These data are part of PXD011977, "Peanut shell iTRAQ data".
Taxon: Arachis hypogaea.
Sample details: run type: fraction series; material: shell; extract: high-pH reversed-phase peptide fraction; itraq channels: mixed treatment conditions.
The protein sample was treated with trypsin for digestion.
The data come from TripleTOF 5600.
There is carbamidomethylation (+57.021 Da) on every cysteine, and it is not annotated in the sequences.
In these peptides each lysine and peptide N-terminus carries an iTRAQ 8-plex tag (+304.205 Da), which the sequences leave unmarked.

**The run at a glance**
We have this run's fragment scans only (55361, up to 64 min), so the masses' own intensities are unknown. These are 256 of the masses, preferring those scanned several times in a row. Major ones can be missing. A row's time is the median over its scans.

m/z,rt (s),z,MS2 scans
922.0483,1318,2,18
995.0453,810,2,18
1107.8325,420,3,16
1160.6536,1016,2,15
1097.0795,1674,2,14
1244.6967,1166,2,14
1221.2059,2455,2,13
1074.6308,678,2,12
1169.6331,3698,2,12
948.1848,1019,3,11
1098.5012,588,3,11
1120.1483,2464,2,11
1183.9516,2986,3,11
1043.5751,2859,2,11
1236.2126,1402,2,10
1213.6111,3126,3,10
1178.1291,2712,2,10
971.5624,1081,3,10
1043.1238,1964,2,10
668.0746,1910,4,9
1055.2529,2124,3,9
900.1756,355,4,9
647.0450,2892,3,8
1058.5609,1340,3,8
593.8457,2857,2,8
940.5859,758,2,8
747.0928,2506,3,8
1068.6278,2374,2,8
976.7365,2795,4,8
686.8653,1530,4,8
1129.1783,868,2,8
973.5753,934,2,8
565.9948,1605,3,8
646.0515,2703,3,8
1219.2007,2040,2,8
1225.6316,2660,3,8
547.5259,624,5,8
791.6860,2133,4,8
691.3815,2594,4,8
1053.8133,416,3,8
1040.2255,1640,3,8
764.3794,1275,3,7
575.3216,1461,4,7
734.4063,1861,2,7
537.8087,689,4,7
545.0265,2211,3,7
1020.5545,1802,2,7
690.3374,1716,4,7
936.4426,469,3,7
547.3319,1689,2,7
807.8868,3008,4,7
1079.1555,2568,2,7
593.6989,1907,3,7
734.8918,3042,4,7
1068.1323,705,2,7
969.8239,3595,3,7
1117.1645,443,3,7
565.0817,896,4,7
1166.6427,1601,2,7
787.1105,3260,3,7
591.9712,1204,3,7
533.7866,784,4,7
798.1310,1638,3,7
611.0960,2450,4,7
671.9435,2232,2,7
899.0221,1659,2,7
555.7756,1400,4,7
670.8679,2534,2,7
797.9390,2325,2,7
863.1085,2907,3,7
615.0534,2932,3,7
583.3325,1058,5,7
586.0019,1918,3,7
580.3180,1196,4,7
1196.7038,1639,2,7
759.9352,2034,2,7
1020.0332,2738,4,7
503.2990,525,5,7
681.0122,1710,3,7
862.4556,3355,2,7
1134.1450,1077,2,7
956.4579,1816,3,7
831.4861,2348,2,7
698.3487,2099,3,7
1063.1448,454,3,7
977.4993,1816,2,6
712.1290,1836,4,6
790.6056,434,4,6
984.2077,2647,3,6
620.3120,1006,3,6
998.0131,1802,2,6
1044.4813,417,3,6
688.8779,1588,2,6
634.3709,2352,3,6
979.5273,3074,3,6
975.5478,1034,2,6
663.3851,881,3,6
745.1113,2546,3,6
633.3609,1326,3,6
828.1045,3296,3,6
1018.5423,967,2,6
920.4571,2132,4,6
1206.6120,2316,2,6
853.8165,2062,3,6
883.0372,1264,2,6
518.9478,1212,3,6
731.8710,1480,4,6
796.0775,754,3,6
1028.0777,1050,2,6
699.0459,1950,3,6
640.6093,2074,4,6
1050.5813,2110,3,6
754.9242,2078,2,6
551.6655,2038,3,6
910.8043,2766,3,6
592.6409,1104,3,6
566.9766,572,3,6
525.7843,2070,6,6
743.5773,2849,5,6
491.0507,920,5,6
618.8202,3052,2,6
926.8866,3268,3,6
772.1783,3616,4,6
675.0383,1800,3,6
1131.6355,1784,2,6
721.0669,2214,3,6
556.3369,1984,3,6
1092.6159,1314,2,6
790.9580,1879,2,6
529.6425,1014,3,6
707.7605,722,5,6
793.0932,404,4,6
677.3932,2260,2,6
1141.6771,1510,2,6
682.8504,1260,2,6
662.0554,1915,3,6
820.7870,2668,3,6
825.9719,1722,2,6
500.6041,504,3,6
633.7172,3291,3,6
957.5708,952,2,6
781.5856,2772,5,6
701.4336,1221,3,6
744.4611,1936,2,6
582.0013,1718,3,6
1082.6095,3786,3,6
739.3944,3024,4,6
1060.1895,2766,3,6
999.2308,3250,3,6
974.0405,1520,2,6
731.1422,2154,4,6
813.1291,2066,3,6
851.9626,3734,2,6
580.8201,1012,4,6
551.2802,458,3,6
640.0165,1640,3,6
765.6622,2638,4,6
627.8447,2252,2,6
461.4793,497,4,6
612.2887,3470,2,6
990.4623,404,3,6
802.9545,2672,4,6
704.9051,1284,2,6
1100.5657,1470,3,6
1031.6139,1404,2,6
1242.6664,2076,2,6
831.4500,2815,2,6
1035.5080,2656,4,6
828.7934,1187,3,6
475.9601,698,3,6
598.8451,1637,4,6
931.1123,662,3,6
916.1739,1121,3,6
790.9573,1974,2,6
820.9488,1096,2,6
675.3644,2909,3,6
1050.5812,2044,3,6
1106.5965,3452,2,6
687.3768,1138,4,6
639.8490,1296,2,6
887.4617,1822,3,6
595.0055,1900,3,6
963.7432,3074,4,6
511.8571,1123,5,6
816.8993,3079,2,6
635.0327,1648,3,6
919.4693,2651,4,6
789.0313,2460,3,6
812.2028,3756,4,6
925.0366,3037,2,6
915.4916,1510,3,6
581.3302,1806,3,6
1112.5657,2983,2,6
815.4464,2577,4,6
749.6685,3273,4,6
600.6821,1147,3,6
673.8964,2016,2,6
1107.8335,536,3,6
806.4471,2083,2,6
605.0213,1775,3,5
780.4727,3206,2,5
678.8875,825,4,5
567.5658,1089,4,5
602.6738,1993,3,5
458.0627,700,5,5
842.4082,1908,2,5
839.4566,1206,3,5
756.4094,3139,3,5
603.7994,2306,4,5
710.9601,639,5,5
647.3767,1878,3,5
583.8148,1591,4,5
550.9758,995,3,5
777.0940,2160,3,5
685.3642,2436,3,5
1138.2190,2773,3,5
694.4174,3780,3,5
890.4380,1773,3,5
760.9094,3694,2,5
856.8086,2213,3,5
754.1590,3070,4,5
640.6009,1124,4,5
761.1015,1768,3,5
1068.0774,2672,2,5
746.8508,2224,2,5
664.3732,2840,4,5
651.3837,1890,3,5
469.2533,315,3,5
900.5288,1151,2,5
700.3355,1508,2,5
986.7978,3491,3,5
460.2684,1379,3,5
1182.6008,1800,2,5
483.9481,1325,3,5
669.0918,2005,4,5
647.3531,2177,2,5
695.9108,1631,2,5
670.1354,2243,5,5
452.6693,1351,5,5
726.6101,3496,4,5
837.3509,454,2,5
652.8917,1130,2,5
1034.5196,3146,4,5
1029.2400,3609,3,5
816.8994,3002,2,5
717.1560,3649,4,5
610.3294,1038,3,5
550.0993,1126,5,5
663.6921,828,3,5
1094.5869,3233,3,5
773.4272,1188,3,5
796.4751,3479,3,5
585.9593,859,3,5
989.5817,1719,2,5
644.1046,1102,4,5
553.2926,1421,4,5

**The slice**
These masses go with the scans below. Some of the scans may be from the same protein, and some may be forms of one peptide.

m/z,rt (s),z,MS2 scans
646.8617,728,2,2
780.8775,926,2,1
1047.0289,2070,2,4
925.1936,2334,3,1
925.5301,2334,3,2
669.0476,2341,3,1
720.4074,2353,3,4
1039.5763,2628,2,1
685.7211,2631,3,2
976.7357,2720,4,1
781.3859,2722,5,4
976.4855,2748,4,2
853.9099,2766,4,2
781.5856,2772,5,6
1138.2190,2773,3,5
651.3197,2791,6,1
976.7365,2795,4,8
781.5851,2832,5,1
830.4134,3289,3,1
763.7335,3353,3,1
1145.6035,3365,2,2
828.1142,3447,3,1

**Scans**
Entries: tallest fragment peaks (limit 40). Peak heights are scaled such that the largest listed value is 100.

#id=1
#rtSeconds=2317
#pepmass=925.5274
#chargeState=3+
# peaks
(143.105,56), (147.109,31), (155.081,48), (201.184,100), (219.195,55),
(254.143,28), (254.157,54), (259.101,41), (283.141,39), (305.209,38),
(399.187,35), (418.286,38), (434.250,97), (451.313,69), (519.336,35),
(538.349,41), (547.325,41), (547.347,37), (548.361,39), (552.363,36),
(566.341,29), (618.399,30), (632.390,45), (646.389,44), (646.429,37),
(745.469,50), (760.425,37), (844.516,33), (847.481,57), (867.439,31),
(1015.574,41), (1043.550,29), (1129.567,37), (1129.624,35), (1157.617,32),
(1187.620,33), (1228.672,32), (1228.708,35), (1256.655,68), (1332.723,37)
Peak annotations: 451.313 [y1], 552.363 [y2], 1015.574 [y17^2+], 632.390 [b3], 745.469 [b4], 305.209 [cleaved tag]
Sequence: IDVIVSNAAAN(+0.98)PSVDPILQTK, 0.10 or IDVIVSN(+0.98)AAANPSVDPILQTK, 0.10 or IDVIVSNAAANPSVDPILQTK via the M+1 peak, 0.05
From: Tropinone reductase-like 3 (Ahy_B01g056088, A0A445AY07), if the peptide is right

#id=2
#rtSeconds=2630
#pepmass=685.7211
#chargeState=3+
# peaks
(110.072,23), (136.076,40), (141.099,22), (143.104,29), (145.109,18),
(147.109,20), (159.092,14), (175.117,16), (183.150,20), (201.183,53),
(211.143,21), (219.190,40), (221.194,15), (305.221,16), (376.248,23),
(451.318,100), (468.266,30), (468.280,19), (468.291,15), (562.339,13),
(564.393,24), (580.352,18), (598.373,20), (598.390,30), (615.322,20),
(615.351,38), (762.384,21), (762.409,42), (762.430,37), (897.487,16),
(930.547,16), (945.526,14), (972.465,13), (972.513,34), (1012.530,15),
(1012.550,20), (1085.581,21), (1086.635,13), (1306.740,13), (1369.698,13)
Peak annotations: 451.318 [y1], 564.393 [y2], 376.248 [b1], 972.513 [b7], 1085.581 [b8], 562.339 [y8-17^2+], 897.487 [b6-18], 136.076 [Y immonium]
Sequence: ASAFSFGLVYGSIK, 0.45
From: ATP synthase subunit e, mitochondrial (Ahy_B03g068023, A0A445A8E1), if the peptide is right

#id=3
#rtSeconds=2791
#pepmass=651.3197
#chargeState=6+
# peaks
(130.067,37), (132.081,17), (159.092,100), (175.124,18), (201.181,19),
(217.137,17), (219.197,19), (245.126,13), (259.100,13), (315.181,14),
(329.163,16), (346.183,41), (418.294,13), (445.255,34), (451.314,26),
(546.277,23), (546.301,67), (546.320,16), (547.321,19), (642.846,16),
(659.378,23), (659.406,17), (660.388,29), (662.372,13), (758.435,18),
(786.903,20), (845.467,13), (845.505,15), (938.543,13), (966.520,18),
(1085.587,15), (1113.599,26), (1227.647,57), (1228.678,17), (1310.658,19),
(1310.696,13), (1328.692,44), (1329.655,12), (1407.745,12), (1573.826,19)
Peak annotations: 346.183 [y3], 445.255 [y4], 546.301 [y5], 659.378 [y6], 845.467 [y8], 966.520 [b6], 1113.599 [b7], 1227.647 [b8], 1328.692 [b9], 786.903 [b11^2+], 329.163 [y3-17], 1329.655 [y24-17^2+], 1310.696 [b9-18], 1407.745 [b10-18], 159.092 [W immonium]
Sequence: YRPSSAFNTPFWTTNSGNPVWNNNSVLTVGNR via the M+1 peak, 0.25 or YRPSSAFNTPFWTTN(+0.98)SGNPVWNNNSVLTVGNR, 0.20 or YRPSSAFNTPFWTTNSGN(+0.98)PVWNNNSVLTVGNR, 0.15 or YRPSSAFNTPFWTTNSGNPVWNN(+0.98)NSVLTVGNR, 0.10
The extra dalton could be deamidation or an isotope peak.
From: Catalase (Ahy_A08g037744, A0A445BRP0), if the peptide is right

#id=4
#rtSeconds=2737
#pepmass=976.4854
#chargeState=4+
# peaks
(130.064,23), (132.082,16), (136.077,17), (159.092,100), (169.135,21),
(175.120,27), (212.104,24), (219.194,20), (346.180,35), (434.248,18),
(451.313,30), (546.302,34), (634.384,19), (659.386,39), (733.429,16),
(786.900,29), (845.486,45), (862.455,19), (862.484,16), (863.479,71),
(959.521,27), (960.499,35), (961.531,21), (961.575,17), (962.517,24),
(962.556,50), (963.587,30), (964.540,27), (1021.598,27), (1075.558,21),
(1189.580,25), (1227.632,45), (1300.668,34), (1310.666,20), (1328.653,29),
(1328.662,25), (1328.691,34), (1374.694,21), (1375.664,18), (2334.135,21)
Peak annotations: 175.120 [y1], 346.180 [y3], 546.302 [y5], 659.386 [y6], 845.486 [y8], 960.499 [y9], 1374.694 [y12], 1227.632 [b8], 1328.691 [b9], 786.900 [b11^2+], 1310.666 [b9-18], 212.104 [int. NP], 136.077 [Y immonium], 159.092 [W immonium]
Sequence: YRPSSAFNTPFWTTNSGNPVWNNN(+0.98)SVLTVGNR, 0.30 or YRPSSAFNTPFWTTNSGNPVWNN(+0.98)NSVLTVGNR, 0.30 or YRPSSAFNTPFWTTNSGNPVWNNNSVLTVGNR via the M+1 peak, 0.10 or YRPSSAFNTPFWTTNSGNPVWN(+0.98)NNSVLTVGNR, 0.05
From: Catalase (Ahy_A08g037744, A0A445BRP0), if the peptide is right

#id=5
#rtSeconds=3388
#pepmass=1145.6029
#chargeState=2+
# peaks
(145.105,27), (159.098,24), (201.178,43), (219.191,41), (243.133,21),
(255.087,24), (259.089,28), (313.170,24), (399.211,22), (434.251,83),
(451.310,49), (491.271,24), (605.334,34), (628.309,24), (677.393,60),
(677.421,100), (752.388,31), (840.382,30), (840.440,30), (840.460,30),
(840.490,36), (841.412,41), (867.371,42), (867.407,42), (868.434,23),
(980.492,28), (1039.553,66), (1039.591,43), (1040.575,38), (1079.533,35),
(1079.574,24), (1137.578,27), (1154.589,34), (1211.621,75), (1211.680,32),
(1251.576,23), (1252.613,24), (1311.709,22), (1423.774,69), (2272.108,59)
Peak annotations: 1039.591 [y8], 1154.589 [y9], 1211.621 [y10], 1423.774 [y12], 434.251 [b1], 491.271 [b2], 752.388 [b4], 867.407 [b5], 980.492 [b6], 1079.574 [b7], 1137.578 [y9-17]
Sequence: EGNFDLVGN(+0.98)NFPVFFIR, 0.85 or EGNFDLVGNN(+0.98)FPVFFIR, 0.10
Same sequence; the site is what is uncertain.
From: Catalase (Ahy_A08g037744, A0A445BRP0)

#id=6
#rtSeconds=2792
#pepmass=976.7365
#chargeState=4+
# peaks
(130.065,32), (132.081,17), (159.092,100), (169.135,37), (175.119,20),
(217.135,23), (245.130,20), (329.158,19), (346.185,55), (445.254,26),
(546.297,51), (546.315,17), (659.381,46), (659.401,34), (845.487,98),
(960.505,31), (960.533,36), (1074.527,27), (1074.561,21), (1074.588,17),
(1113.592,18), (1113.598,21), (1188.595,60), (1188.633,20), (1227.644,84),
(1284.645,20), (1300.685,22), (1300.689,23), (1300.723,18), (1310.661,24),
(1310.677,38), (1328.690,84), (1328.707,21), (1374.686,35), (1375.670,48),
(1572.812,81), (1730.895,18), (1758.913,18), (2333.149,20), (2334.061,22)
Peak annotations: 175.119 [y1], 346.185 [y3], 445.254 [y4], 546.297 [y5], 659.381 [y6], 845.487 [y8], 960.505 [y9], 1074.561 [y10], 1188.595 [y11], 1374.686 [y12], 1113.598 [b7], 1227.644 [b8], 1328.690 [b9], 1572.812 [b11], 1758.913 [b12], 329.158 [y3-17], 1310.677 [b9-18], 1300.689 [a9], 1730.895 [a12], 217.135 [int. PF-28], 245.130 [int. PF], 159.092 [W immonium]
Sequence: YRPSSAFNTPFWTTN(+0.98)SGNPVWNNN(+0.98)SVLTVGNR, 0.45 or YRPSSAFNTPFWTTNSGN(+0.98)PVWNNN(+0.98)SVLTVGNR, 0.40
Same sequence; the site is what is uncertain.
From: Catalase (Ahy_A08g037744, A0A445BRP0), if the peptide is right

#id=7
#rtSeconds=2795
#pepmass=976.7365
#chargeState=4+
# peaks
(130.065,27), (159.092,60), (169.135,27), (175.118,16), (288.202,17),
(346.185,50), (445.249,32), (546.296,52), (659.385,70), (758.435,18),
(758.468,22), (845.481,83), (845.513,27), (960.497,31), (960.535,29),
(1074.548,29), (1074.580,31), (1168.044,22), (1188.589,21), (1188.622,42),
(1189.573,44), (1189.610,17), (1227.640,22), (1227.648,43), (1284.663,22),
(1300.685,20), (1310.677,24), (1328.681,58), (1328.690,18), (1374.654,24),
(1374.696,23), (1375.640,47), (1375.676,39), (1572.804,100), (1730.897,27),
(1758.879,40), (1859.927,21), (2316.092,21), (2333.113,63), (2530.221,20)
Peak annotations: 175.118 [y1], 346.185 [y3], 445.249 [y4], 546.296 [y5], 659.385 [y6], 845.481 [y8], 960.497 [y9], 1074.548 [y10], 1188.589 [y11], 1227.640 [b8], 1328.690 [b9], 1572.804 [b11], 1758.879 [b12], 1859.927 [b13], 2333.113 [b18], 1310.677 [b9-18], 2316.092 [b18-17], 1300.685 [a9], 1730.897 [a12], 159.092 [W immonium]
Sequence: YRPSSAFNTPFWTTNSGNPVWNNN(+0.98)SVLTVGNR via the M+1 peak, 0.50 or YRPSSAFNTPFWTTNSGNPVWN(+0.98)NN(+0.98)SVLTVGNR, 0.25
The extra dalton could be deamidation or an isotope peak.
From: Catalase (Ahy_A08g037744, A0A445BRP0), if the peptide is right

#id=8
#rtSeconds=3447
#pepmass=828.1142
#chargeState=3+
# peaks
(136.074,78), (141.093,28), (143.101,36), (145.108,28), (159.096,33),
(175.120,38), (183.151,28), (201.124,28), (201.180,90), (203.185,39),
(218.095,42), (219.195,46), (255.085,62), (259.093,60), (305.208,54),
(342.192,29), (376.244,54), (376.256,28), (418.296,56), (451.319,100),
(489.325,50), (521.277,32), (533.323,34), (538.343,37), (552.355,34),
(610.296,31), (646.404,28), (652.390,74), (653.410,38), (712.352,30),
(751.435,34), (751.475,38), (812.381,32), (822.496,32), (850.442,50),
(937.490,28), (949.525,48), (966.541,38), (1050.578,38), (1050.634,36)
Peak annotations: 175.120 [y1], 610.296 [y5], 1050.578 [y9], 376.244 [b1], 949.525 [b6], 136.074 [Y immonium], 305.208 [cleaved tag]
Sequence: APVYDVPSAIDILLTGSYQR, 0.65
From: Mediator of RNA polymerase II transcription subunit 14 (Ahy_A06g027526, A0A445CNY4), if the peptide is right

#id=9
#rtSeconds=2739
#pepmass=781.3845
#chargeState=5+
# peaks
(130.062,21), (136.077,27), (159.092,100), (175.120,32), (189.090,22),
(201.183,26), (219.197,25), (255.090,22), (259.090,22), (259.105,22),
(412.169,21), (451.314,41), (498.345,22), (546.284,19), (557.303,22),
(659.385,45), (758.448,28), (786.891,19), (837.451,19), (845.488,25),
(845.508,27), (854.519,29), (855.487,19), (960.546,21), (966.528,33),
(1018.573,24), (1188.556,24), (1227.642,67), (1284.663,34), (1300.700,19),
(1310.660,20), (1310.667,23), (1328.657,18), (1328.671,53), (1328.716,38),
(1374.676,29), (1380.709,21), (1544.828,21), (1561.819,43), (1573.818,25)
Peak annotations: 175.120 [y1], 659.385 [y6], 758.448 [y7], 845.488 [y8], 1374.676 [y12], 966.528 [b6], 557.303 [b7^2+], 1227.642 [b8], 1328.671 [b9], 1310.667 [b9-18], 1300.700 [a9], 259.105 [int. NSG], 136.077 [Y immonium], 159.092 [W immonium]
Sequence: YRPSSAFNTPFWTTNSGNPVWNNN(+0.98)SVLTVGNR, 0.50 or YRPSSAFNTPFWTTNSGNPVWNN(+0.98)NSVLTVGNR, 0.15 or YRPSSAFNTPFWTTNSGNPVWN(+0.98)NNSVLTVGNR, 0.15
Same sequence; the site is what is uncertain.
From: Catalase (Ahy_A08g037744, A0A445BRP0), if the peptide is right

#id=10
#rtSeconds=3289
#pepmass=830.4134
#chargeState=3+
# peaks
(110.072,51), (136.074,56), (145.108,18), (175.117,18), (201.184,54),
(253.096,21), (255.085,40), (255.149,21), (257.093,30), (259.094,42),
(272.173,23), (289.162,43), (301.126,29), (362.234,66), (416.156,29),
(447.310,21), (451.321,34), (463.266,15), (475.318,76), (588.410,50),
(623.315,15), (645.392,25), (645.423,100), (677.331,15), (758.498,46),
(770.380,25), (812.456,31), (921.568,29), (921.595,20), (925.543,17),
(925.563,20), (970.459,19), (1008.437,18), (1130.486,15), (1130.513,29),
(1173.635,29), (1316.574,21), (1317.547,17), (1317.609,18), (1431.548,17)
Peak annotations: 175.117 [y1], 272.173 [y2], 623.315 [y5], 770.380 [y6], 970.459 [y8], 1130.486 [y9], 1316.574 [y10], 362.234 [b1], 475.318 [b2], 588.410 [b3], 645.423 [b4], 758.498 [b5], 921.568 [b6], 1173.635 [b8], 255.149 [y2-17], 301.126 [int. YH], 416.156 [int. YHD], 110.072 [H immonium], 136.074 [Y immonium]
Sequence: GLIGIYHDWCEAFSTYPR, 0.99
From: Methyltransferase (Ahy_B03g062566, A0A444ZUP3)

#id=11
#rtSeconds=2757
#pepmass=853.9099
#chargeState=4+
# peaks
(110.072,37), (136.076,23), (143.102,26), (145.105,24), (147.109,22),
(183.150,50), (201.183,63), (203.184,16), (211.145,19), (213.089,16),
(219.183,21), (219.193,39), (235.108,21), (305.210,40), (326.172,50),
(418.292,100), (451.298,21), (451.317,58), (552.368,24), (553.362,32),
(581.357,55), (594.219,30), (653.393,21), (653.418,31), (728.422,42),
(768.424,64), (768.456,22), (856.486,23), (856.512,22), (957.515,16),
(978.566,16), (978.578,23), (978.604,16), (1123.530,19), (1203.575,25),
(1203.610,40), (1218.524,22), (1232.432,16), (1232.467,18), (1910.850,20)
Peak annotations: 451.317 [y1], 552.368 [y2], 653.418 [y3], 978.578 [y6], 418.292 [b1], 581.357 [b2], 728.422 [b3], 856.486 [b4], 1203.610 [b7], 1910.850 [b13], 553.362 [a2], 183.150 [int. PL-28], 211.145 [int. PL], 213.089 [int. DP], 326.172 [int. DPL], 110.072 [H immonium], 136.076 [Y immonium], 305.210 [cleaved tag]
Sequence: LYFQTMDPDHEDNFDFDPLDTTK, 0.90
From: Catalase (Ahy_A08g037744, A0A445BRP0)

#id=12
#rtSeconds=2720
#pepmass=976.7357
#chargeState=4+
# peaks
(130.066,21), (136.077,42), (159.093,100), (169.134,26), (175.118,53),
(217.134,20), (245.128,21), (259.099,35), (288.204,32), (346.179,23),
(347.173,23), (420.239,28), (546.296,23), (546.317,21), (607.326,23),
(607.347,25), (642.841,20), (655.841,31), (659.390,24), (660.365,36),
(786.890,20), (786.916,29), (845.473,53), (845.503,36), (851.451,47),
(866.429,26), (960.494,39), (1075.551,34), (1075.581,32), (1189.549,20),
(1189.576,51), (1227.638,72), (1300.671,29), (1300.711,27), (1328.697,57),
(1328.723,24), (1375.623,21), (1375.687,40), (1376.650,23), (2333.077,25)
Peak annotations: 175.118 [y1], 346.179 [y3], 546.296 [y5], 659.390 [y6], 845.473 [y8], 960.494 [y9], 1075.551 [y10], 1189.576 [y11], 1375.687 [y12], 1227.638 [b8], 1328.697 [b9], 786.916 [b11^2+], 607.347 [b2-17], 655.841 [b9-18^2+], 217.134 [int. PF-28], 245.128 [int. PF], 136.077 [Y immonium], 159.093 [W immonium]
Sequence: YRPSSAFNTPFWTTNSGNPVWNN(+0.98)N(+0.98)SVLTVGNR, 0.85
From: Catalase (Ahy_A08g037744, A0A445BRP0)

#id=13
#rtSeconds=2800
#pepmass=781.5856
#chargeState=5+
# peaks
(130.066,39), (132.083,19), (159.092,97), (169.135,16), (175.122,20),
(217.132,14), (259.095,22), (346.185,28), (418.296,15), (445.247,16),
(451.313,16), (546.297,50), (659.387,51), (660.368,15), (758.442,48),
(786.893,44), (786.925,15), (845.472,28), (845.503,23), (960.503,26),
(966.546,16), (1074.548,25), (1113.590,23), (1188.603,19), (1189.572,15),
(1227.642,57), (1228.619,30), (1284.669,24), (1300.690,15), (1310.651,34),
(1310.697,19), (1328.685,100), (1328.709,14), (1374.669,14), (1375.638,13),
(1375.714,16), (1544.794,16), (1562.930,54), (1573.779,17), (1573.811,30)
Peak annotations: 175.122 [y1], 346.185 [y3], 445.247 [y4], 546.297 [y5], 659.387 [y6], 758.442 [y7], 845.472 [y8], 960.503 [y9], 1074.548 [y10], 1188.603 [y11], 1374.669 [y12], 966.546 [b6], 1113.590 [b7], 1227.642 [b8], 1328.685 [b9], 1310.697 [b9-18], 1300.690 [a9], 159.092 [W immonium]
Sequence: YRPSSAFNTPFWTTNSGNPVWNNN(+0.98)SVLTVGNR via the M+1 peak, 0.40 or YRPSSAFNTPFWTTN(+0.98)SGNPVWNNN(+0.98)SVLTVGNR, 0.15 or YRPSSAFNTPFWTTNSGN(+0.98)PVWNNN(+0.98)SVLTVGNR, 0.15 or YRPSSAFNTPFWTTNSGNPVWN(+0.98)NN(+0.98)SVLTVGNR, 0.10
From: Catalase (Ahy_A08g037744, A0A445BRP0), if the peptide is right

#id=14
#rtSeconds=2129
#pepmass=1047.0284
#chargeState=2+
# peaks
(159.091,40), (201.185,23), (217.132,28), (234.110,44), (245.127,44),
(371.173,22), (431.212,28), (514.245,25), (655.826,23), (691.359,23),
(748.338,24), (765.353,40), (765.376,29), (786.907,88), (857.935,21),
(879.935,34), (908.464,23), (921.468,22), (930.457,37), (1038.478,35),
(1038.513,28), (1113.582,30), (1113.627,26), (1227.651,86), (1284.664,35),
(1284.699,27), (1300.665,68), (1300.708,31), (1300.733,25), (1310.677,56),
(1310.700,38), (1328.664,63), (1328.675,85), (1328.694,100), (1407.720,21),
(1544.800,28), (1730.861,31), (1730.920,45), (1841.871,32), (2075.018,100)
Relative to scan 12, this peptide measures about 1810.87 Da lighter. The peaks in common include that scan's b8, b9 and b11^2+.
Peak annotations: 234.110 [y2], 765.353 [y6], 1113.582 [b7], 1227.651 [b8], 1328.694 [b9], 786.907 [b11^2+], 879.935 [b12^2+], 930.457 [b13^2+], 748.338 [y6-17], 1310.677 [b9-18], 1407.720 [b10-18], 921.468 [b13-18^2+], 1038.513 [precursor-17^2+], 217.132 [int. PF-28], 245.127 [int. PF], 159.091 [W immonium]
Sequence: YRPSSAFNTPFWTTN, 0.75
From: Catalase (Ahy_A08g037744, A0A445BRP0), if the peptide is right

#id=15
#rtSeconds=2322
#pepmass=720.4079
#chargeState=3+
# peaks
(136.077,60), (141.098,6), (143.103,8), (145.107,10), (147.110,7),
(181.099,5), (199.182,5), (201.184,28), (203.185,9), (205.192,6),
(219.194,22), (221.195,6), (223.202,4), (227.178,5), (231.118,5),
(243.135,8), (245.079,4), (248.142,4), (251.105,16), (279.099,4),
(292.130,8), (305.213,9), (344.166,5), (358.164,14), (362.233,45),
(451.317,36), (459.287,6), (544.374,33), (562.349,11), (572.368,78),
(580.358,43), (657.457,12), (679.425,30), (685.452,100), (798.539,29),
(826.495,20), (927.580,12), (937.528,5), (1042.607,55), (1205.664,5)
Peak annotations: 451.317 [y1], 580.358 [y2], 679.425 [y3], 826.495 [y4], 362.233 [b1], 459.287 [b2], 572.368 [b3], 685.452 [b4], 798.539 [b5], 927.580 [b6], 1042.607 [b7], 1205.664 [b8], 562.349 [y2-18], 937.528 [y5-17], 544.374 [a3], 657.457 [a4], 243.135 [int. LE], 279.099 [int. DY], 292.130 [int. YQ], 136.077 [Y immonium], 305.213 [cleaved tag]
Sequence: GPILLEDYQFVEK, 0.99
From: Catalase (Ahy_A08g037744, A0A445BRP0)

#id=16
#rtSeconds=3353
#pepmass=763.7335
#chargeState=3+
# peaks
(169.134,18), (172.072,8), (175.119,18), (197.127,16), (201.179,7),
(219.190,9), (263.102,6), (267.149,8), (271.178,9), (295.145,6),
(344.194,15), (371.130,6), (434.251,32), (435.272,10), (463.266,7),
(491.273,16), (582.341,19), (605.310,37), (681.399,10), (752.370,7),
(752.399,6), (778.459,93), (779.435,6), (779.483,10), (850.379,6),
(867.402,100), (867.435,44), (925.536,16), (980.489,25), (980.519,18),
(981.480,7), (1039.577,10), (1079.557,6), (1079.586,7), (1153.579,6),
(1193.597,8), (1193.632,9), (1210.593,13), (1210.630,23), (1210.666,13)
Compared with scan 5, the neutral mass is about 1.01 Da lighter. The peaks in common include scan 5's b1, b2, b4, b5, b6, b7 and y8. Moved by the same mass: that scan's y10 to 1210.630.
Peak annotations: 175.119 [y1], 435.272 [y3], 582.341 [y4], 681.399 [y5], 778.459 [y6], 925.536 [y7], 463.266 [y7^2+], 1039.577 [y8], 1210.630 [y10], 434.251 [b1], 491.273 [b2], 605.310 [b3], 752.399 [b4], 867.402 [b5], 980.489 [b6], 1079.557 [b7], 271.178 [y2-17], 1193.597 [y10-17], 850.379 [b5-17], 169.134 [int. PV-28], 172.072 [int. GN], 197.127 [int. PV], 263.102 [int. FD], 344.194 [int. FPV]
Sequence: EGNFDLVGNNFPVFFIR, 0.99
From: Catalase (Ahy_A08g037744, A0A445BRP0)

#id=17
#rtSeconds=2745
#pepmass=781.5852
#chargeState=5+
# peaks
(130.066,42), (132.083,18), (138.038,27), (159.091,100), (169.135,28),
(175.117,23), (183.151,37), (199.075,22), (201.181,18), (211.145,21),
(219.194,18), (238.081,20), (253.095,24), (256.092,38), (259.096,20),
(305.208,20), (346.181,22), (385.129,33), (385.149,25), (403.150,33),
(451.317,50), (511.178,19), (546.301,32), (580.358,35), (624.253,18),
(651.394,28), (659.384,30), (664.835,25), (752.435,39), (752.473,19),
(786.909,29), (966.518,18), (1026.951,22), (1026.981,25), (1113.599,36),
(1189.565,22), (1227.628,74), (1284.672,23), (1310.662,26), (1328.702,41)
Peak annotations: 175.117 [y1], 346.181 [y3], 546.301 [y5], 659.384 [y6], 966.518 [b6], 1113.599 [b7], 1227.628 [b8], 1328.702 [b9], 664.835 [b9^2+], 786.909 [b11^2+], 1310.662 [b9-18], 159.091 [W immonium]
Sequence: YRPSSAFNTPFWTTN(+0.98)SGNPVWNNNSVLTVGNR via the M+1 peak, 0.15 or YRPSSAFNTPFWTTNSGNPVWNN(+0.98)N(+0.98)SVLTVGNR, 0.15 or YRPSSAFNTPFWTTNSGNPVWN(+0.98)N(+0.98)NSVLTVGNR, 0.10 or YRPSSAFNTPFWTTNSGNPVWN(+0.98)NN(+0.98)SVLTVGNR, 0.10
From: Catalase (Ahy_A08g037744, A0A445BRP0), if the peptide is right

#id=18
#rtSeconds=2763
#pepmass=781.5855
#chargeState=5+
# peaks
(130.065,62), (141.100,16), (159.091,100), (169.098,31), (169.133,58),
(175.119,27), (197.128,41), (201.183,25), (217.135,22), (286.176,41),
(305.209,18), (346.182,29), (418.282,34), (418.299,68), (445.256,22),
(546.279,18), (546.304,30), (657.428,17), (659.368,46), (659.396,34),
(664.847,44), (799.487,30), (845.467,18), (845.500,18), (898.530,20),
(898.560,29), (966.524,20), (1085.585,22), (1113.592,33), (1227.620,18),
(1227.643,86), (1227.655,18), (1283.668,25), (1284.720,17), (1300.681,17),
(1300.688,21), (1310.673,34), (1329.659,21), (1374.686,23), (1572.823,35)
Peak annotations: 175.119 [y1], 346.182 [y3], 445.256 [y4], 546.304 [y5], 659.396 [y6], 845.500 [y8], 1374.686 [y12], 966.524 [b6], 1113.592 [b7], 1227.643 [b8], 664.847 [b9^2+], 1572.823 [b11], 1329.659 [y24-18^2+], 1310.673 [b9-18], 169.133 [int. PV-28], 197.128 [int. PV], 159.091 [W immonium]
Sequence: YRPSSAFNTPFWTTNSGNPVWNN(+0.98)NSVLTVGNR via the M+1 peak, 0.20 or YRPSSAFNTPFWTTNSGNPVWN(+0.98)NNSVLTVGNR via the M+1 peak, 0.15 or YRPSSAFNTPFWTTN(+0.98)SGNPVWNN(+0.98)NSVLTVGNR, 0.10 or YRPSSAFNTPFWTTN(+0.98)SGNPVWNNN(+0.98)SVLTVGNR, 0.10
From: Catalase (Ahy_A08g037744, A0A445BRP0), if the peptide is right

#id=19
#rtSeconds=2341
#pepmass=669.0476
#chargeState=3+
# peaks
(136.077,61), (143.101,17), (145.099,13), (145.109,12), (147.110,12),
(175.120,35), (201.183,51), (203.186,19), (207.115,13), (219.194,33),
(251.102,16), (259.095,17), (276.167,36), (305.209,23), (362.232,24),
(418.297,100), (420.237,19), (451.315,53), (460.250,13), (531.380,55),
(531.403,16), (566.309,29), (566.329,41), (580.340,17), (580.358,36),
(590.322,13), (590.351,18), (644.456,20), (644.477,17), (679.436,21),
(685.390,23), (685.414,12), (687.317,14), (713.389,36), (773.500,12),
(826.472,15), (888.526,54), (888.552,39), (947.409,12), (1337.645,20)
Against scan 15, the neutral mass is about 154.08 Da lighter. Shared peaks include that scan's y1, y2 and y3. Moved by the same mass: that scan's b3 to 418.297 (b1 here), b4 to 531.380 (b2 here), b5 to 644.456 (b3 here), b6 to 773.500 (b4 here), b7 to 888.526 (b5 here).
Peak annotations: 451.315 [y1], 580.358 [y2], 679.436 [y3], 418.297 [b1], 531.380 [b2], 644.456 [b3], 773.500 [b4], 888.526 [b5], 136.077 [Y immonium], 305.209 [cleaved tag]
Sequence: ILLEDYQFVEK, 0.99
From: Catalase (Ahy_A08g037744, A0A445BRP0)

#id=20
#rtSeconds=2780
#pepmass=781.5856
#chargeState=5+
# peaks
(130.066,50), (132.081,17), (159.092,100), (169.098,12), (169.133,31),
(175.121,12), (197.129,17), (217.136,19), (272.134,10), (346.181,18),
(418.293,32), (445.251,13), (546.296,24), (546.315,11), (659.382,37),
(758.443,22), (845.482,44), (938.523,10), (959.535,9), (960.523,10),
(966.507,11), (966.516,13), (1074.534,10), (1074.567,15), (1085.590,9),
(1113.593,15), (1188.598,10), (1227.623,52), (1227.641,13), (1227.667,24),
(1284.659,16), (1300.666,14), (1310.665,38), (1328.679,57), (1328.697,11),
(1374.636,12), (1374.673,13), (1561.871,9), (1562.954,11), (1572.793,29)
Peak annotations: 175.121 [y1], 346.181 [y3], 445.251 [y4], 546.296 [y5], 659.382 [y6], 758.443 [y7], 845.482 [y8], 960.523 [y9], 1074.567 [y10], 1188.598 [y11], 1374.673 [y12], 966.516 [b6], 1113.593 [b7], 1227.641 [b8], 1328.697 [b9], 1572.793 [b11], 272.134 [y2-17], 1310.665 [b9-18], 169.133 [int. PV-28], 197.129 [int. PV], 159.092 [W immonium]
Sequence: YRPSSAFNTPFWTTNSGNPVWNNN(+0.98)SVLTVGNR via the M+1 peak, 0.45 or YRPSSAFNTPFWTTN(+0.98)SGNPVWNNN(+0.98)SVLTVGNR, 0.20 or YRPSSAFNTPFWTTNSGN(+0.98)PVWNNN(+0.98)SVLTVGNR, 0.15
From: Catalase (Ahy_A08g037744, A0A445BRP0), if the peptide is right

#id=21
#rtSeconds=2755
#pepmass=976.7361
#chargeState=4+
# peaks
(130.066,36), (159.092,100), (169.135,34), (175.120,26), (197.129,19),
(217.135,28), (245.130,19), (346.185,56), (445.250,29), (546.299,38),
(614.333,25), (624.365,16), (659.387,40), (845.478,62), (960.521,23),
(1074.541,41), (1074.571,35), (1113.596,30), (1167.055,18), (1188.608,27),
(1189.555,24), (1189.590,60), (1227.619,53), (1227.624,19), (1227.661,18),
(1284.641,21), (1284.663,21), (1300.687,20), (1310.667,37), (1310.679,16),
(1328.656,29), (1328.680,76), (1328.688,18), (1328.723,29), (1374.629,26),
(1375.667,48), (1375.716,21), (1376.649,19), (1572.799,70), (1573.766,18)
Same precursor as scan 12. A modification may sit on another residue here, which would move the fragments between the two sites. Shared peaks include that scan's b9, y1, y3, y5, y6, y8, y11 and y12.
Peak annotations: 175.120 [y1], 346.185 [y3], 445.250 [y4], 546.299 [y5], 659.387 [y6], 845.478 [y8], 960.521 [y9], 1074.541 [y10], 1189.590 [y11], 1375.667 [y12], 624.365 [b2], 1113.596 [b7], 1227.624 [b8], 614.333 [b8^2+], 1328.688 [b9], 1572.799 [b11], 1167.055 [b18^2+], 1310.679 [b9-18], 1300.687 [a9], 169.135 [int. PV-28], 197.129 [int. PV], 217.135 [int. PF-28], 245.130 [int. PF], 159.092 [W immonium]
Sequence: YRPSSAFNTPFWTTNSGNPVWN(+0.98)NN(+0.98)SVLTVGNR, 0.75 or YRPSSAFNTPFWTTNSGNPVWNN(+0.98)N(+0.98)SVLTVGNR, 0.15 or YRPSSAFNTPFWTTNSGNPVWNNN(+0.98)SVLTVGNR via the M+1 peak, 0.10
From: Catalase (Ahy_A08g037744, A0A445BRP0)

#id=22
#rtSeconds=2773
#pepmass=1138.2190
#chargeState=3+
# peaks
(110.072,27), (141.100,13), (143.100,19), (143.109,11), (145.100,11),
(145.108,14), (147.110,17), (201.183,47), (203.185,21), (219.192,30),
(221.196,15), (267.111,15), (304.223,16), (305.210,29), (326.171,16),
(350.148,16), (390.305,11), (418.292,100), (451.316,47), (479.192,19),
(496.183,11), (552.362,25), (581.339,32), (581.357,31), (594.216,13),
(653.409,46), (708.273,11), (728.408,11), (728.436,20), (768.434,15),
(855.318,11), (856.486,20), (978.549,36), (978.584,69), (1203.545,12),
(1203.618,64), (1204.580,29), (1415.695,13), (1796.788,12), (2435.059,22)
The same neutral mass as scan 11, in a different charge state and at about the same time. The peaks in common include that scan's b2, b3, b4, b7, y1, y2, y3 and y6.
Peak annotations: 451.316 [y1], 552.362 [y2], 653.409 [y3], 768.434 [y4], 978.584 [y6], 418.292 [b1], 581.357 [b2], 728.436 [b3], 856.486 [b4], 1203.618 [b7], 1415.695 [b9], 1796.788 [b12], 2435.059 [b17], 390.305 [a1], 326.171 [int. DPL], 594.216 [int. PDHED], 110.072 [H immonium], 305.210 [cleaved tag]
Sequence: LYFQTMDPDHEDNFDFDPLDTTK, 0.99
From: Catalase (Ahy_A08g037744, A0A445BRP0)

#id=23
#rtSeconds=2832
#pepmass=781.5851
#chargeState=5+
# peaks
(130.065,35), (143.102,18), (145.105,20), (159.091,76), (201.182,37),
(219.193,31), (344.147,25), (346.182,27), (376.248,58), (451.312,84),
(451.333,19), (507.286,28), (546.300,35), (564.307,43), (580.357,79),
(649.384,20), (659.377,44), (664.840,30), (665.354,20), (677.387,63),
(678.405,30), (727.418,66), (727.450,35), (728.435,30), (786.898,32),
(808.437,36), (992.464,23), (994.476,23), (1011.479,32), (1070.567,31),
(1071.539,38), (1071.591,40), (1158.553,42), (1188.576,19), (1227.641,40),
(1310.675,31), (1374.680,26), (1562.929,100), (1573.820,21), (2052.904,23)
Peak annotations: 346.182 [y3], 546.300 [y5], 659.377 [y6], 1188.576 [y11], 1374.680 [y12], 1227.641 [b8], 664.840 [b9^2+], 786.898 [b11^2+], 1310.675 [b9-18], 1158.553 [b18-17^2+], 159.091 [W immonium]
Sequence: YRPSSAFNTPFWTTNSGNPVWN(+0.98)NNSVLTVGNR via the M+1 peak, 0.20 or YRPSSAFNTPFWTTN(+0.98)SGNPVWNNN(+0.98)SVLTVGNR, 0.10 or YRPSSAFNTPFWTTNSGN(+0.98)PVWNNN(+0.98)SVLTVGNR, 0.10 or YRPSSAFNTPFWTTN(+0.98)SGNPVWNN(+0.98)NSVLTVGNR, 0.10
From: Catalase (Ahy_A08g037744, A0A445BRP0), if the peptide is right

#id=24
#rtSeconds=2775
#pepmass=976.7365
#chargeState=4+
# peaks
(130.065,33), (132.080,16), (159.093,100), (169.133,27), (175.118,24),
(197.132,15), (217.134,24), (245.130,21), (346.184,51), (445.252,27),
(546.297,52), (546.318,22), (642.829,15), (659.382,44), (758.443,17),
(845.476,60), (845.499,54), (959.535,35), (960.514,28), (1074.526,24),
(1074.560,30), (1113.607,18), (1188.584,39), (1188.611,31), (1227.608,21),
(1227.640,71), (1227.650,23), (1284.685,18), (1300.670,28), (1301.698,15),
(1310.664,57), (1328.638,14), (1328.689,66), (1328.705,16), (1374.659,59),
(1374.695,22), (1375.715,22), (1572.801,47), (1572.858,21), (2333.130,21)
Peak annotations: 175.118 [y1], 346.184 [y3], 445.252 [y4], 546.297 [y5], 659.382 [y6], 758.443 [y7], 845.476 [y8], 959.535 [y9], 1074.560 [y10], 1188.584 [y11], 1374.659 [y12], 1113.607 [b7], 1227.640 [b8], 1328.689 [b9], 1572.801 [b11], 2333.130 [b18], 1310.664 [b9-18], 217.134 [int. PF-28], 245.130 [int. PF], 159.093 [W immonium]
Sequence: YRPSSAFNTPFWTTNSGNPVWNN(+0.98)NSVLTVGNR via the M+1 peak, 0.35 or YRPSSAFNTPFWTTN(+0.98)SGNPVWNNN(+0.98)SVLTVGNR, 0.20 or YRPSSAFNTPFWTTNSGN(+0.98)PVWNNN(+0.98)SVLTVGNR, 0.20
From: Catalase (Ahy_A08g037744, A0A445BRP0), if the peptide is right

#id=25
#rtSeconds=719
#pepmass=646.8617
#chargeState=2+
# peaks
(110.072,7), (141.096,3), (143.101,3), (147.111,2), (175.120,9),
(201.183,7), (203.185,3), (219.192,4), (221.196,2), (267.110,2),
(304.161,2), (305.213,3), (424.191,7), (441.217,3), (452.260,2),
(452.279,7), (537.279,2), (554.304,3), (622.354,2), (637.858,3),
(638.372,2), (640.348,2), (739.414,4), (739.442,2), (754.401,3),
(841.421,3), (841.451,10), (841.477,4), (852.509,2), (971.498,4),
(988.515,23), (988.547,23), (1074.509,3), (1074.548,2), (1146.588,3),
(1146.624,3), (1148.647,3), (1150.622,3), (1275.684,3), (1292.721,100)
Peak annotations: 175.120 [y1], 304.161 [y2], 441.217 [y3], 554.304 [y4], 841.451 [y7], 452.279 [b1], 640.348 [b3], 739.442 [b4], 852.509 [b5], 424.191 [y3-17], 537.279 [y4-17], 622.354 [b3-18], 637.858 [precursor-18^2+], 1292.721 [precursor], 110.072 [H immonium], 305.213 [cleaved tag]
Sequence: FSTVIHER, 0.99
From: Catalase (Ahy_A08g037744, A0A445BRP0)

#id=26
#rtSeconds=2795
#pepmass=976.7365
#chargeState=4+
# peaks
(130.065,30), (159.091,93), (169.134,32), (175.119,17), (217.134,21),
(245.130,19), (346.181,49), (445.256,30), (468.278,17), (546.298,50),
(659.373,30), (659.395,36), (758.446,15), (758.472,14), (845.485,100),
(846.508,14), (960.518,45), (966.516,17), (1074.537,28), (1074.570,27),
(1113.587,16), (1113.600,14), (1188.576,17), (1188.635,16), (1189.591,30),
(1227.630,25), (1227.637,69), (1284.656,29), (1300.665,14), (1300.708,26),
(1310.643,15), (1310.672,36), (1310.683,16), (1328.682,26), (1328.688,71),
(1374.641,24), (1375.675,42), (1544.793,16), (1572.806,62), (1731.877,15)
Peak annotations: 175.119 [y1], 346.181 [y3], 445.256 [y4], 546.298 [y5], 659.373 [y6], 758.446 [y7], 845.485 [y8], 960.518 [y9], 1189.591 [y11], 1375.675 [y12], 468.278 [b1], 966.516 [b6], 1113.600 [b7], 1227.637 [b8], 1328.688 [b9], 1572.806 [b11], 1310.683 [b9-18], 159.091 [W immonium]
Sequence: YRPSSAFNTPFWTTNSGNPVWNN(+0.98)N(+0.98)SVLTVGNR, 0.45 or YRPSSAFNTPFWTTNSGNPVWN(+0.98)NN(+0.98)SVLTVGNR, 0.25 or YRPSSAFNTPFWTTNSGNPVWNNN(+0.98)SVLTVGNR via the M+1 peak, 0.15
From: Catalase (Ahy_A08g037744, A0A445BRP0)

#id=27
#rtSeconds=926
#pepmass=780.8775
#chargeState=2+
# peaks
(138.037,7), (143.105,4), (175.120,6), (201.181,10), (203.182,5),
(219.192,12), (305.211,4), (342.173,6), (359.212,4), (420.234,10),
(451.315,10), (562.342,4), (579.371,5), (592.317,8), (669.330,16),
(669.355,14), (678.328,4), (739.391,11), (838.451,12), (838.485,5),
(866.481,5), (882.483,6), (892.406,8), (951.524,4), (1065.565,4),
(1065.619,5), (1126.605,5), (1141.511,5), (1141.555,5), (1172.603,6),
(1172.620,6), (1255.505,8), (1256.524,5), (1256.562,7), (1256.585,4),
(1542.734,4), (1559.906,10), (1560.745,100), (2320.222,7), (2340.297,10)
Peak annotations: 175.120 [y1], 669.330 [y5], 1141.511 [y9], 420.234 [b1], 678.328 [b3], 892.406 [b5], 342.173 [y3-17], 1560.745 [precursor], 305.211 [cleaved tag]
Sequence: DEEVN(+0.98)YFPSR, 0.60
From: Catalase (Ahy_A08g037744, A0A445BRP0), if the peptide is right

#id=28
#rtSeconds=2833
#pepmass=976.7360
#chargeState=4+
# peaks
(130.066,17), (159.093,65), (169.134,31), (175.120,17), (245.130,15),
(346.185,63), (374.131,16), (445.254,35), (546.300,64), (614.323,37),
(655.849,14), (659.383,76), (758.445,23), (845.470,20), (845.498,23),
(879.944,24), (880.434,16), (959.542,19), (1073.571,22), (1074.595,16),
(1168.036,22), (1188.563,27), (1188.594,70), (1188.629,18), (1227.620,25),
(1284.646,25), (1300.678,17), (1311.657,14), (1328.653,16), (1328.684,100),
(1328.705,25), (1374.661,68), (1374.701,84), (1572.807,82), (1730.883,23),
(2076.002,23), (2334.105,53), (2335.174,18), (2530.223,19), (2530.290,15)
Peak annotations: 175.120 [y1], 346.185 [y3], 445.254 [y4], 546.300 [y5], 659.383 [y6], 758.445 [y7], 845.470 [y8], 959.542 [y9], 1073.571 [y10], 1188.594 [y11], 1374.661 [y12], 1227.620 [b8], 614.323 [b8^2+], 1328.684 [b9], 1572.807 [b11], 879.944 [b12^2+], 2076.002 [b15], 2334.105 [b18], 2530.223 [b20], 1311.657 [b9-17], 655.849 [b9-18^2+], 245.130 [int. PF], 374.131 [int. N(+0.98)SGN], 159.093 [W immonium]
Sequence: YRPSSAFNTPFWTTN(+0.98)SGNPVWN(+0.98)NNSVLTVGNR, 0.40 or YRPSSAFNTPFWTTNSGN(+0.98)PVWN(+0.98)NNSVLTVGNR, 0.25 or YRPSSAFNTPFWTTNSGNPVWN(+0.98)NNSVLTVGNR via the M+1 peak, 0.20
From: Catalase (Ahy_A08g037744, A0A445BRP0)

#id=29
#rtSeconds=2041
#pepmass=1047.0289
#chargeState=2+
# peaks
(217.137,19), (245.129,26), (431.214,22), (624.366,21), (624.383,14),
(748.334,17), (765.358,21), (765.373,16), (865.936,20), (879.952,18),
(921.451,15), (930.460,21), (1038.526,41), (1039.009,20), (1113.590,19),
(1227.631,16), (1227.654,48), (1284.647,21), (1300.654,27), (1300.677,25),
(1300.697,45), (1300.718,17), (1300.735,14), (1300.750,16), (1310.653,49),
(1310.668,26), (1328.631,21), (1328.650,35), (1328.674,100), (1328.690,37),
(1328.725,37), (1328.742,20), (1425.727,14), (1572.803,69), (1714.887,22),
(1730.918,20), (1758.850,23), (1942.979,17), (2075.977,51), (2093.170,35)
Peak annotations: 765.358 [y6], 624.383 [b2], 1113.590 [b7], 1227.631 [b8], 1328.690 [b9], 1425.727 [b10], 1572.803 [b11], 1758.850 [b12], 879.952 [b12^2+], 930.460 [b13^2+], 748.334 [y6-17], 1310.668 [b9-18], 921.451 [b13-18^2+], 1942.979 [b14-18], 1300.697 [a9], 1038.526 [precursor-17^2+]
Sequence: YRPSSAFNTPFWTTN, 0.99
From: Catalase (Ahy_A08g037744, A0A445BRP0)

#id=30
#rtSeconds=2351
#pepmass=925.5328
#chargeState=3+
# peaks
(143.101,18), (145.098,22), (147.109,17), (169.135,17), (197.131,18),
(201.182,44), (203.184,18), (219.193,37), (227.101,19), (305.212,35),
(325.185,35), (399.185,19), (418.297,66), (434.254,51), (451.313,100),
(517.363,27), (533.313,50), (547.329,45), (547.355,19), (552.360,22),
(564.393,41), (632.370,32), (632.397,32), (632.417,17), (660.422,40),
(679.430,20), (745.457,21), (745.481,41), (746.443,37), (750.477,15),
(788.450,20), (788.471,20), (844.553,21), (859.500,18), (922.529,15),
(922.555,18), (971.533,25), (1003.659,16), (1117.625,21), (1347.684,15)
Peak annotations: 451.313 [y1], 552.360 [y2], 1003.659 [y6], 418.297 [b1], 632.397 [b3], 745.481 [b4], 844.553 [b5], 1117.625 [b8], 305.212 [cleaved tag]
Sequence: IDVIVSN(+0.98)AAANPSVDPILQTK, 0.40 or IDVIVSNAAANPSVDPILQTK via the M+1 peak, 0.15 or IDVIVSNAAAN(+0.98)PSVDPILQTK, 0.05
From: Tropinone reductase-like 3 (Ahy_B01g056088, A0A445AY07), if the peptide is right

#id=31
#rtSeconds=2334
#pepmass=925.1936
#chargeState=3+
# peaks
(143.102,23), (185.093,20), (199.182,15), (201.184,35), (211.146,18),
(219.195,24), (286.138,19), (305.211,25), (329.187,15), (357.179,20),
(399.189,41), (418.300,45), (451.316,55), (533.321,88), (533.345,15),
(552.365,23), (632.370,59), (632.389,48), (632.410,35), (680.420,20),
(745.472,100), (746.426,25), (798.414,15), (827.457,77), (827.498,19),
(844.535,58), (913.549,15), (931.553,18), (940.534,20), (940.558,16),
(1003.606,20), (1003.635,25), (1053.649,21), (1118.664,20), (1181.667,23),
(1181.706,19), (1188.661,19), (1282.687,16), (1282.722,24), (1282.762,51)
Peak annotations: 451.316 [y1], 552.365 [y2], 680.420 [y3], 1003.635 [y6], 1118.664 [y7], 533.321 [b2], 632.389 [b3], 745.472 [b4], 844.535 [b5], 399.189 [int. PSVD], 305.211 [cleaved tag]
Sequence: IDVIVSNAAANPSVDPILQTK, 0.99
From: Tropinone reductase-like 3 (Ahy_B01g056088, A0A445AY07)

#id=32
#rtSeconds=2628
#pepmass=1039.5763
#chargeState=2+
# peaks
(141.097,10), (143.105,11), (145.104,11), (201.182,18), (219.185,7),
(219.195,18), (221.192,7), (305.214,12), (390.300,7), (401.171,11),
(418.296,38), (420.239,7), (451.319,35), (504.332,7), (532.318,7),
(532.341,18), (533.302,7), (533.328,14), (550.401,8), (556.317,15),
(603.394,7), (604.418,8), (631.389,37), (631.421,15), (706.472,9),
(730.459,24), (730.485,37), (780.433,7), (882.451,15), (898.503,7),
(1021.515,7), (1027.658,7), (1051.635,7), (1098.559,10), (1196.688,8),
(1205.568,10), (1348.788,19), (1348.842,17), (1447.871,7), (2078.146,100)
Peak annotations: 556.317 [y5], 418.296 [b1], 533.328 [b2], 882.451 [b5], 390.300 [a1], 305.214 [cleaved tag]
Sequence: IDSFDVEALEVPGVQR, 0.65
From: Potassium transporter (Ahy_A03g010564, A0A445DMP2), if the peptide is right

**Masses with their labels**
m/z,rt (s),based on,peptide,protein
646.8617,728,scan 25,FSTVIHER,Catalase (A0A445BRP0)
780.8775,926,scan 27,DEEVN(+0.98)YFPSR (uncertain),"Catalase (A0A445BRP0), if the peptide is right"
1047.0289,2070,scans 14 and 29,YRPSSAFNTPFWTTN,Catalase (A0A445BRP0)
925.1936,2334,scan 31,IDVIVSNAAANPSVDPILQTK,Tropinone reductase-like 3 (A0A445AY07)
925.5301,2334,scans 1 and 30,IDVIVSN(+0.98)AAANPSVDPILQTK (only a guess),"Tropinone reductase-like 3 (A0A445AY07), if the peptide is right"
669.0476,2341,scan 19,ILLEDYQFVEK,Catalase (A0A445BRP0)
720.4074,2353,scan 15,GPILLEDYQFVEK,Catalase (A0A445BRP0)
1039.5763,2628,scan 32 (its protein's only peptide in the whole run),IDSFDVEALEVPGVQR (uncertain),"Potassium transporter (A0A445DMP2), if the peptide is right (rests on one peptide)"
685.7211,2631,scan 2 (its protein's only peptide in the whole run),ASAFSFGLVYGSIK (only a guess),"ATP synthase subunit e, mitochondrial (A0A445A8E1), if the peptide is right (rests on one peptide)"
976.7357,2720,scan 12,YRPSSAFNTPFWTTNSGNPVWNN(+0.98)N(+0.98)SVLTVGNR,Catalase (A0A445BRP0)
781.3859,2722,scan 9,YRPSSAFNTPFWTTNSGNPVWNNN(+0.98)SVLTVGNR (only a guess),"Catalase (A0A445BRP0), if the peptide is right"
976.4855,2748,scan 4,YRPSSAFNTPFWTTNSGNPVWNNN(+0.98)SVLTVGNR (only a guess),"Catalase (A0A445BRP0), if the peptide is right"
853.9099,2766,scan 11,LYFQTMDPDHEDNFDFDPLDTTK,Catalase (A0A445BRP0)
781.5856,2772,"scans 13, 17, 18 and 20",YRPSSAFNTPFWTTNSGNPVWNNN(+0.98)SVLTVGNR via the M+1 peak (only a guess),"Catalase (A0A445BRP0), if the peptide is right"
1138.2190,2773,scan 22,LYFQTMDPDHEDNFDFDPLDTTK,Catalase (A0A445BRP0)
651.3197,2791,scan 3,YRPSSAFNTPFWTTNSGNPVWNNNSVLTVGNR via the M+1 peak (only a guess),"Catalase (A0A445BRP0), if the peptide is right"
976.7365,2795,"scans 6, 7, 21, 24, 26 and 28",YRPSSAFNTPFWTTNSGNPVWN(+0.98)NN(+0.98)SVLTVGNR (modification uncertain),Catalase (A0A445BRP0)
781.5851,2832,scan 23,YRPSSAFNTPFWTTNSGNPVWN(+0.98)NNSVLTVGNR via the M+1 peak (only a guess),"Catalase (A0A445BRP0), if the peptide is right"
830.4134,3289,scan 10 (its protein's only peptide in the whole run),GLIGIYHDWCEAFSTYPR,Methyltransferase (A0A444ZUP3) (rests on one peptide)
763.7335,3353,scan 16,EGNFDLVGNNFPVFFIR,Catalase (A0A445BRP0)
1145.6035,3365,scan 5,EGNFDLVGN(+0.98)NFPVFFIR (site uncertain),Catalase (A0A445BRP0)
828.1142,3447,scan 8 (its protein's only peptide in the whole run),APVYDVPSAIDILLTGSYQR (uncertain),"Mediator of RNA polymerase II transcription subunit 14 (A0A445CNY4), if the peptide is right (rests on one peptide)"

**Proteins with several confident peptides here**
- Scans 5, 11, 12, 15, 16, 19, 21, 22, 25, 26, 28 and 29: 7 peptides of Catalase (Ahy_A08g037744, A0A445BRP0). These scans cover residues 6-50, 103-110, 130-146 and 269-291 of its 491 residues. Scans 3, 4, 6, 7, 9, 13, 14, 17, 18, 20, 23, 24 and 27 may belong here too.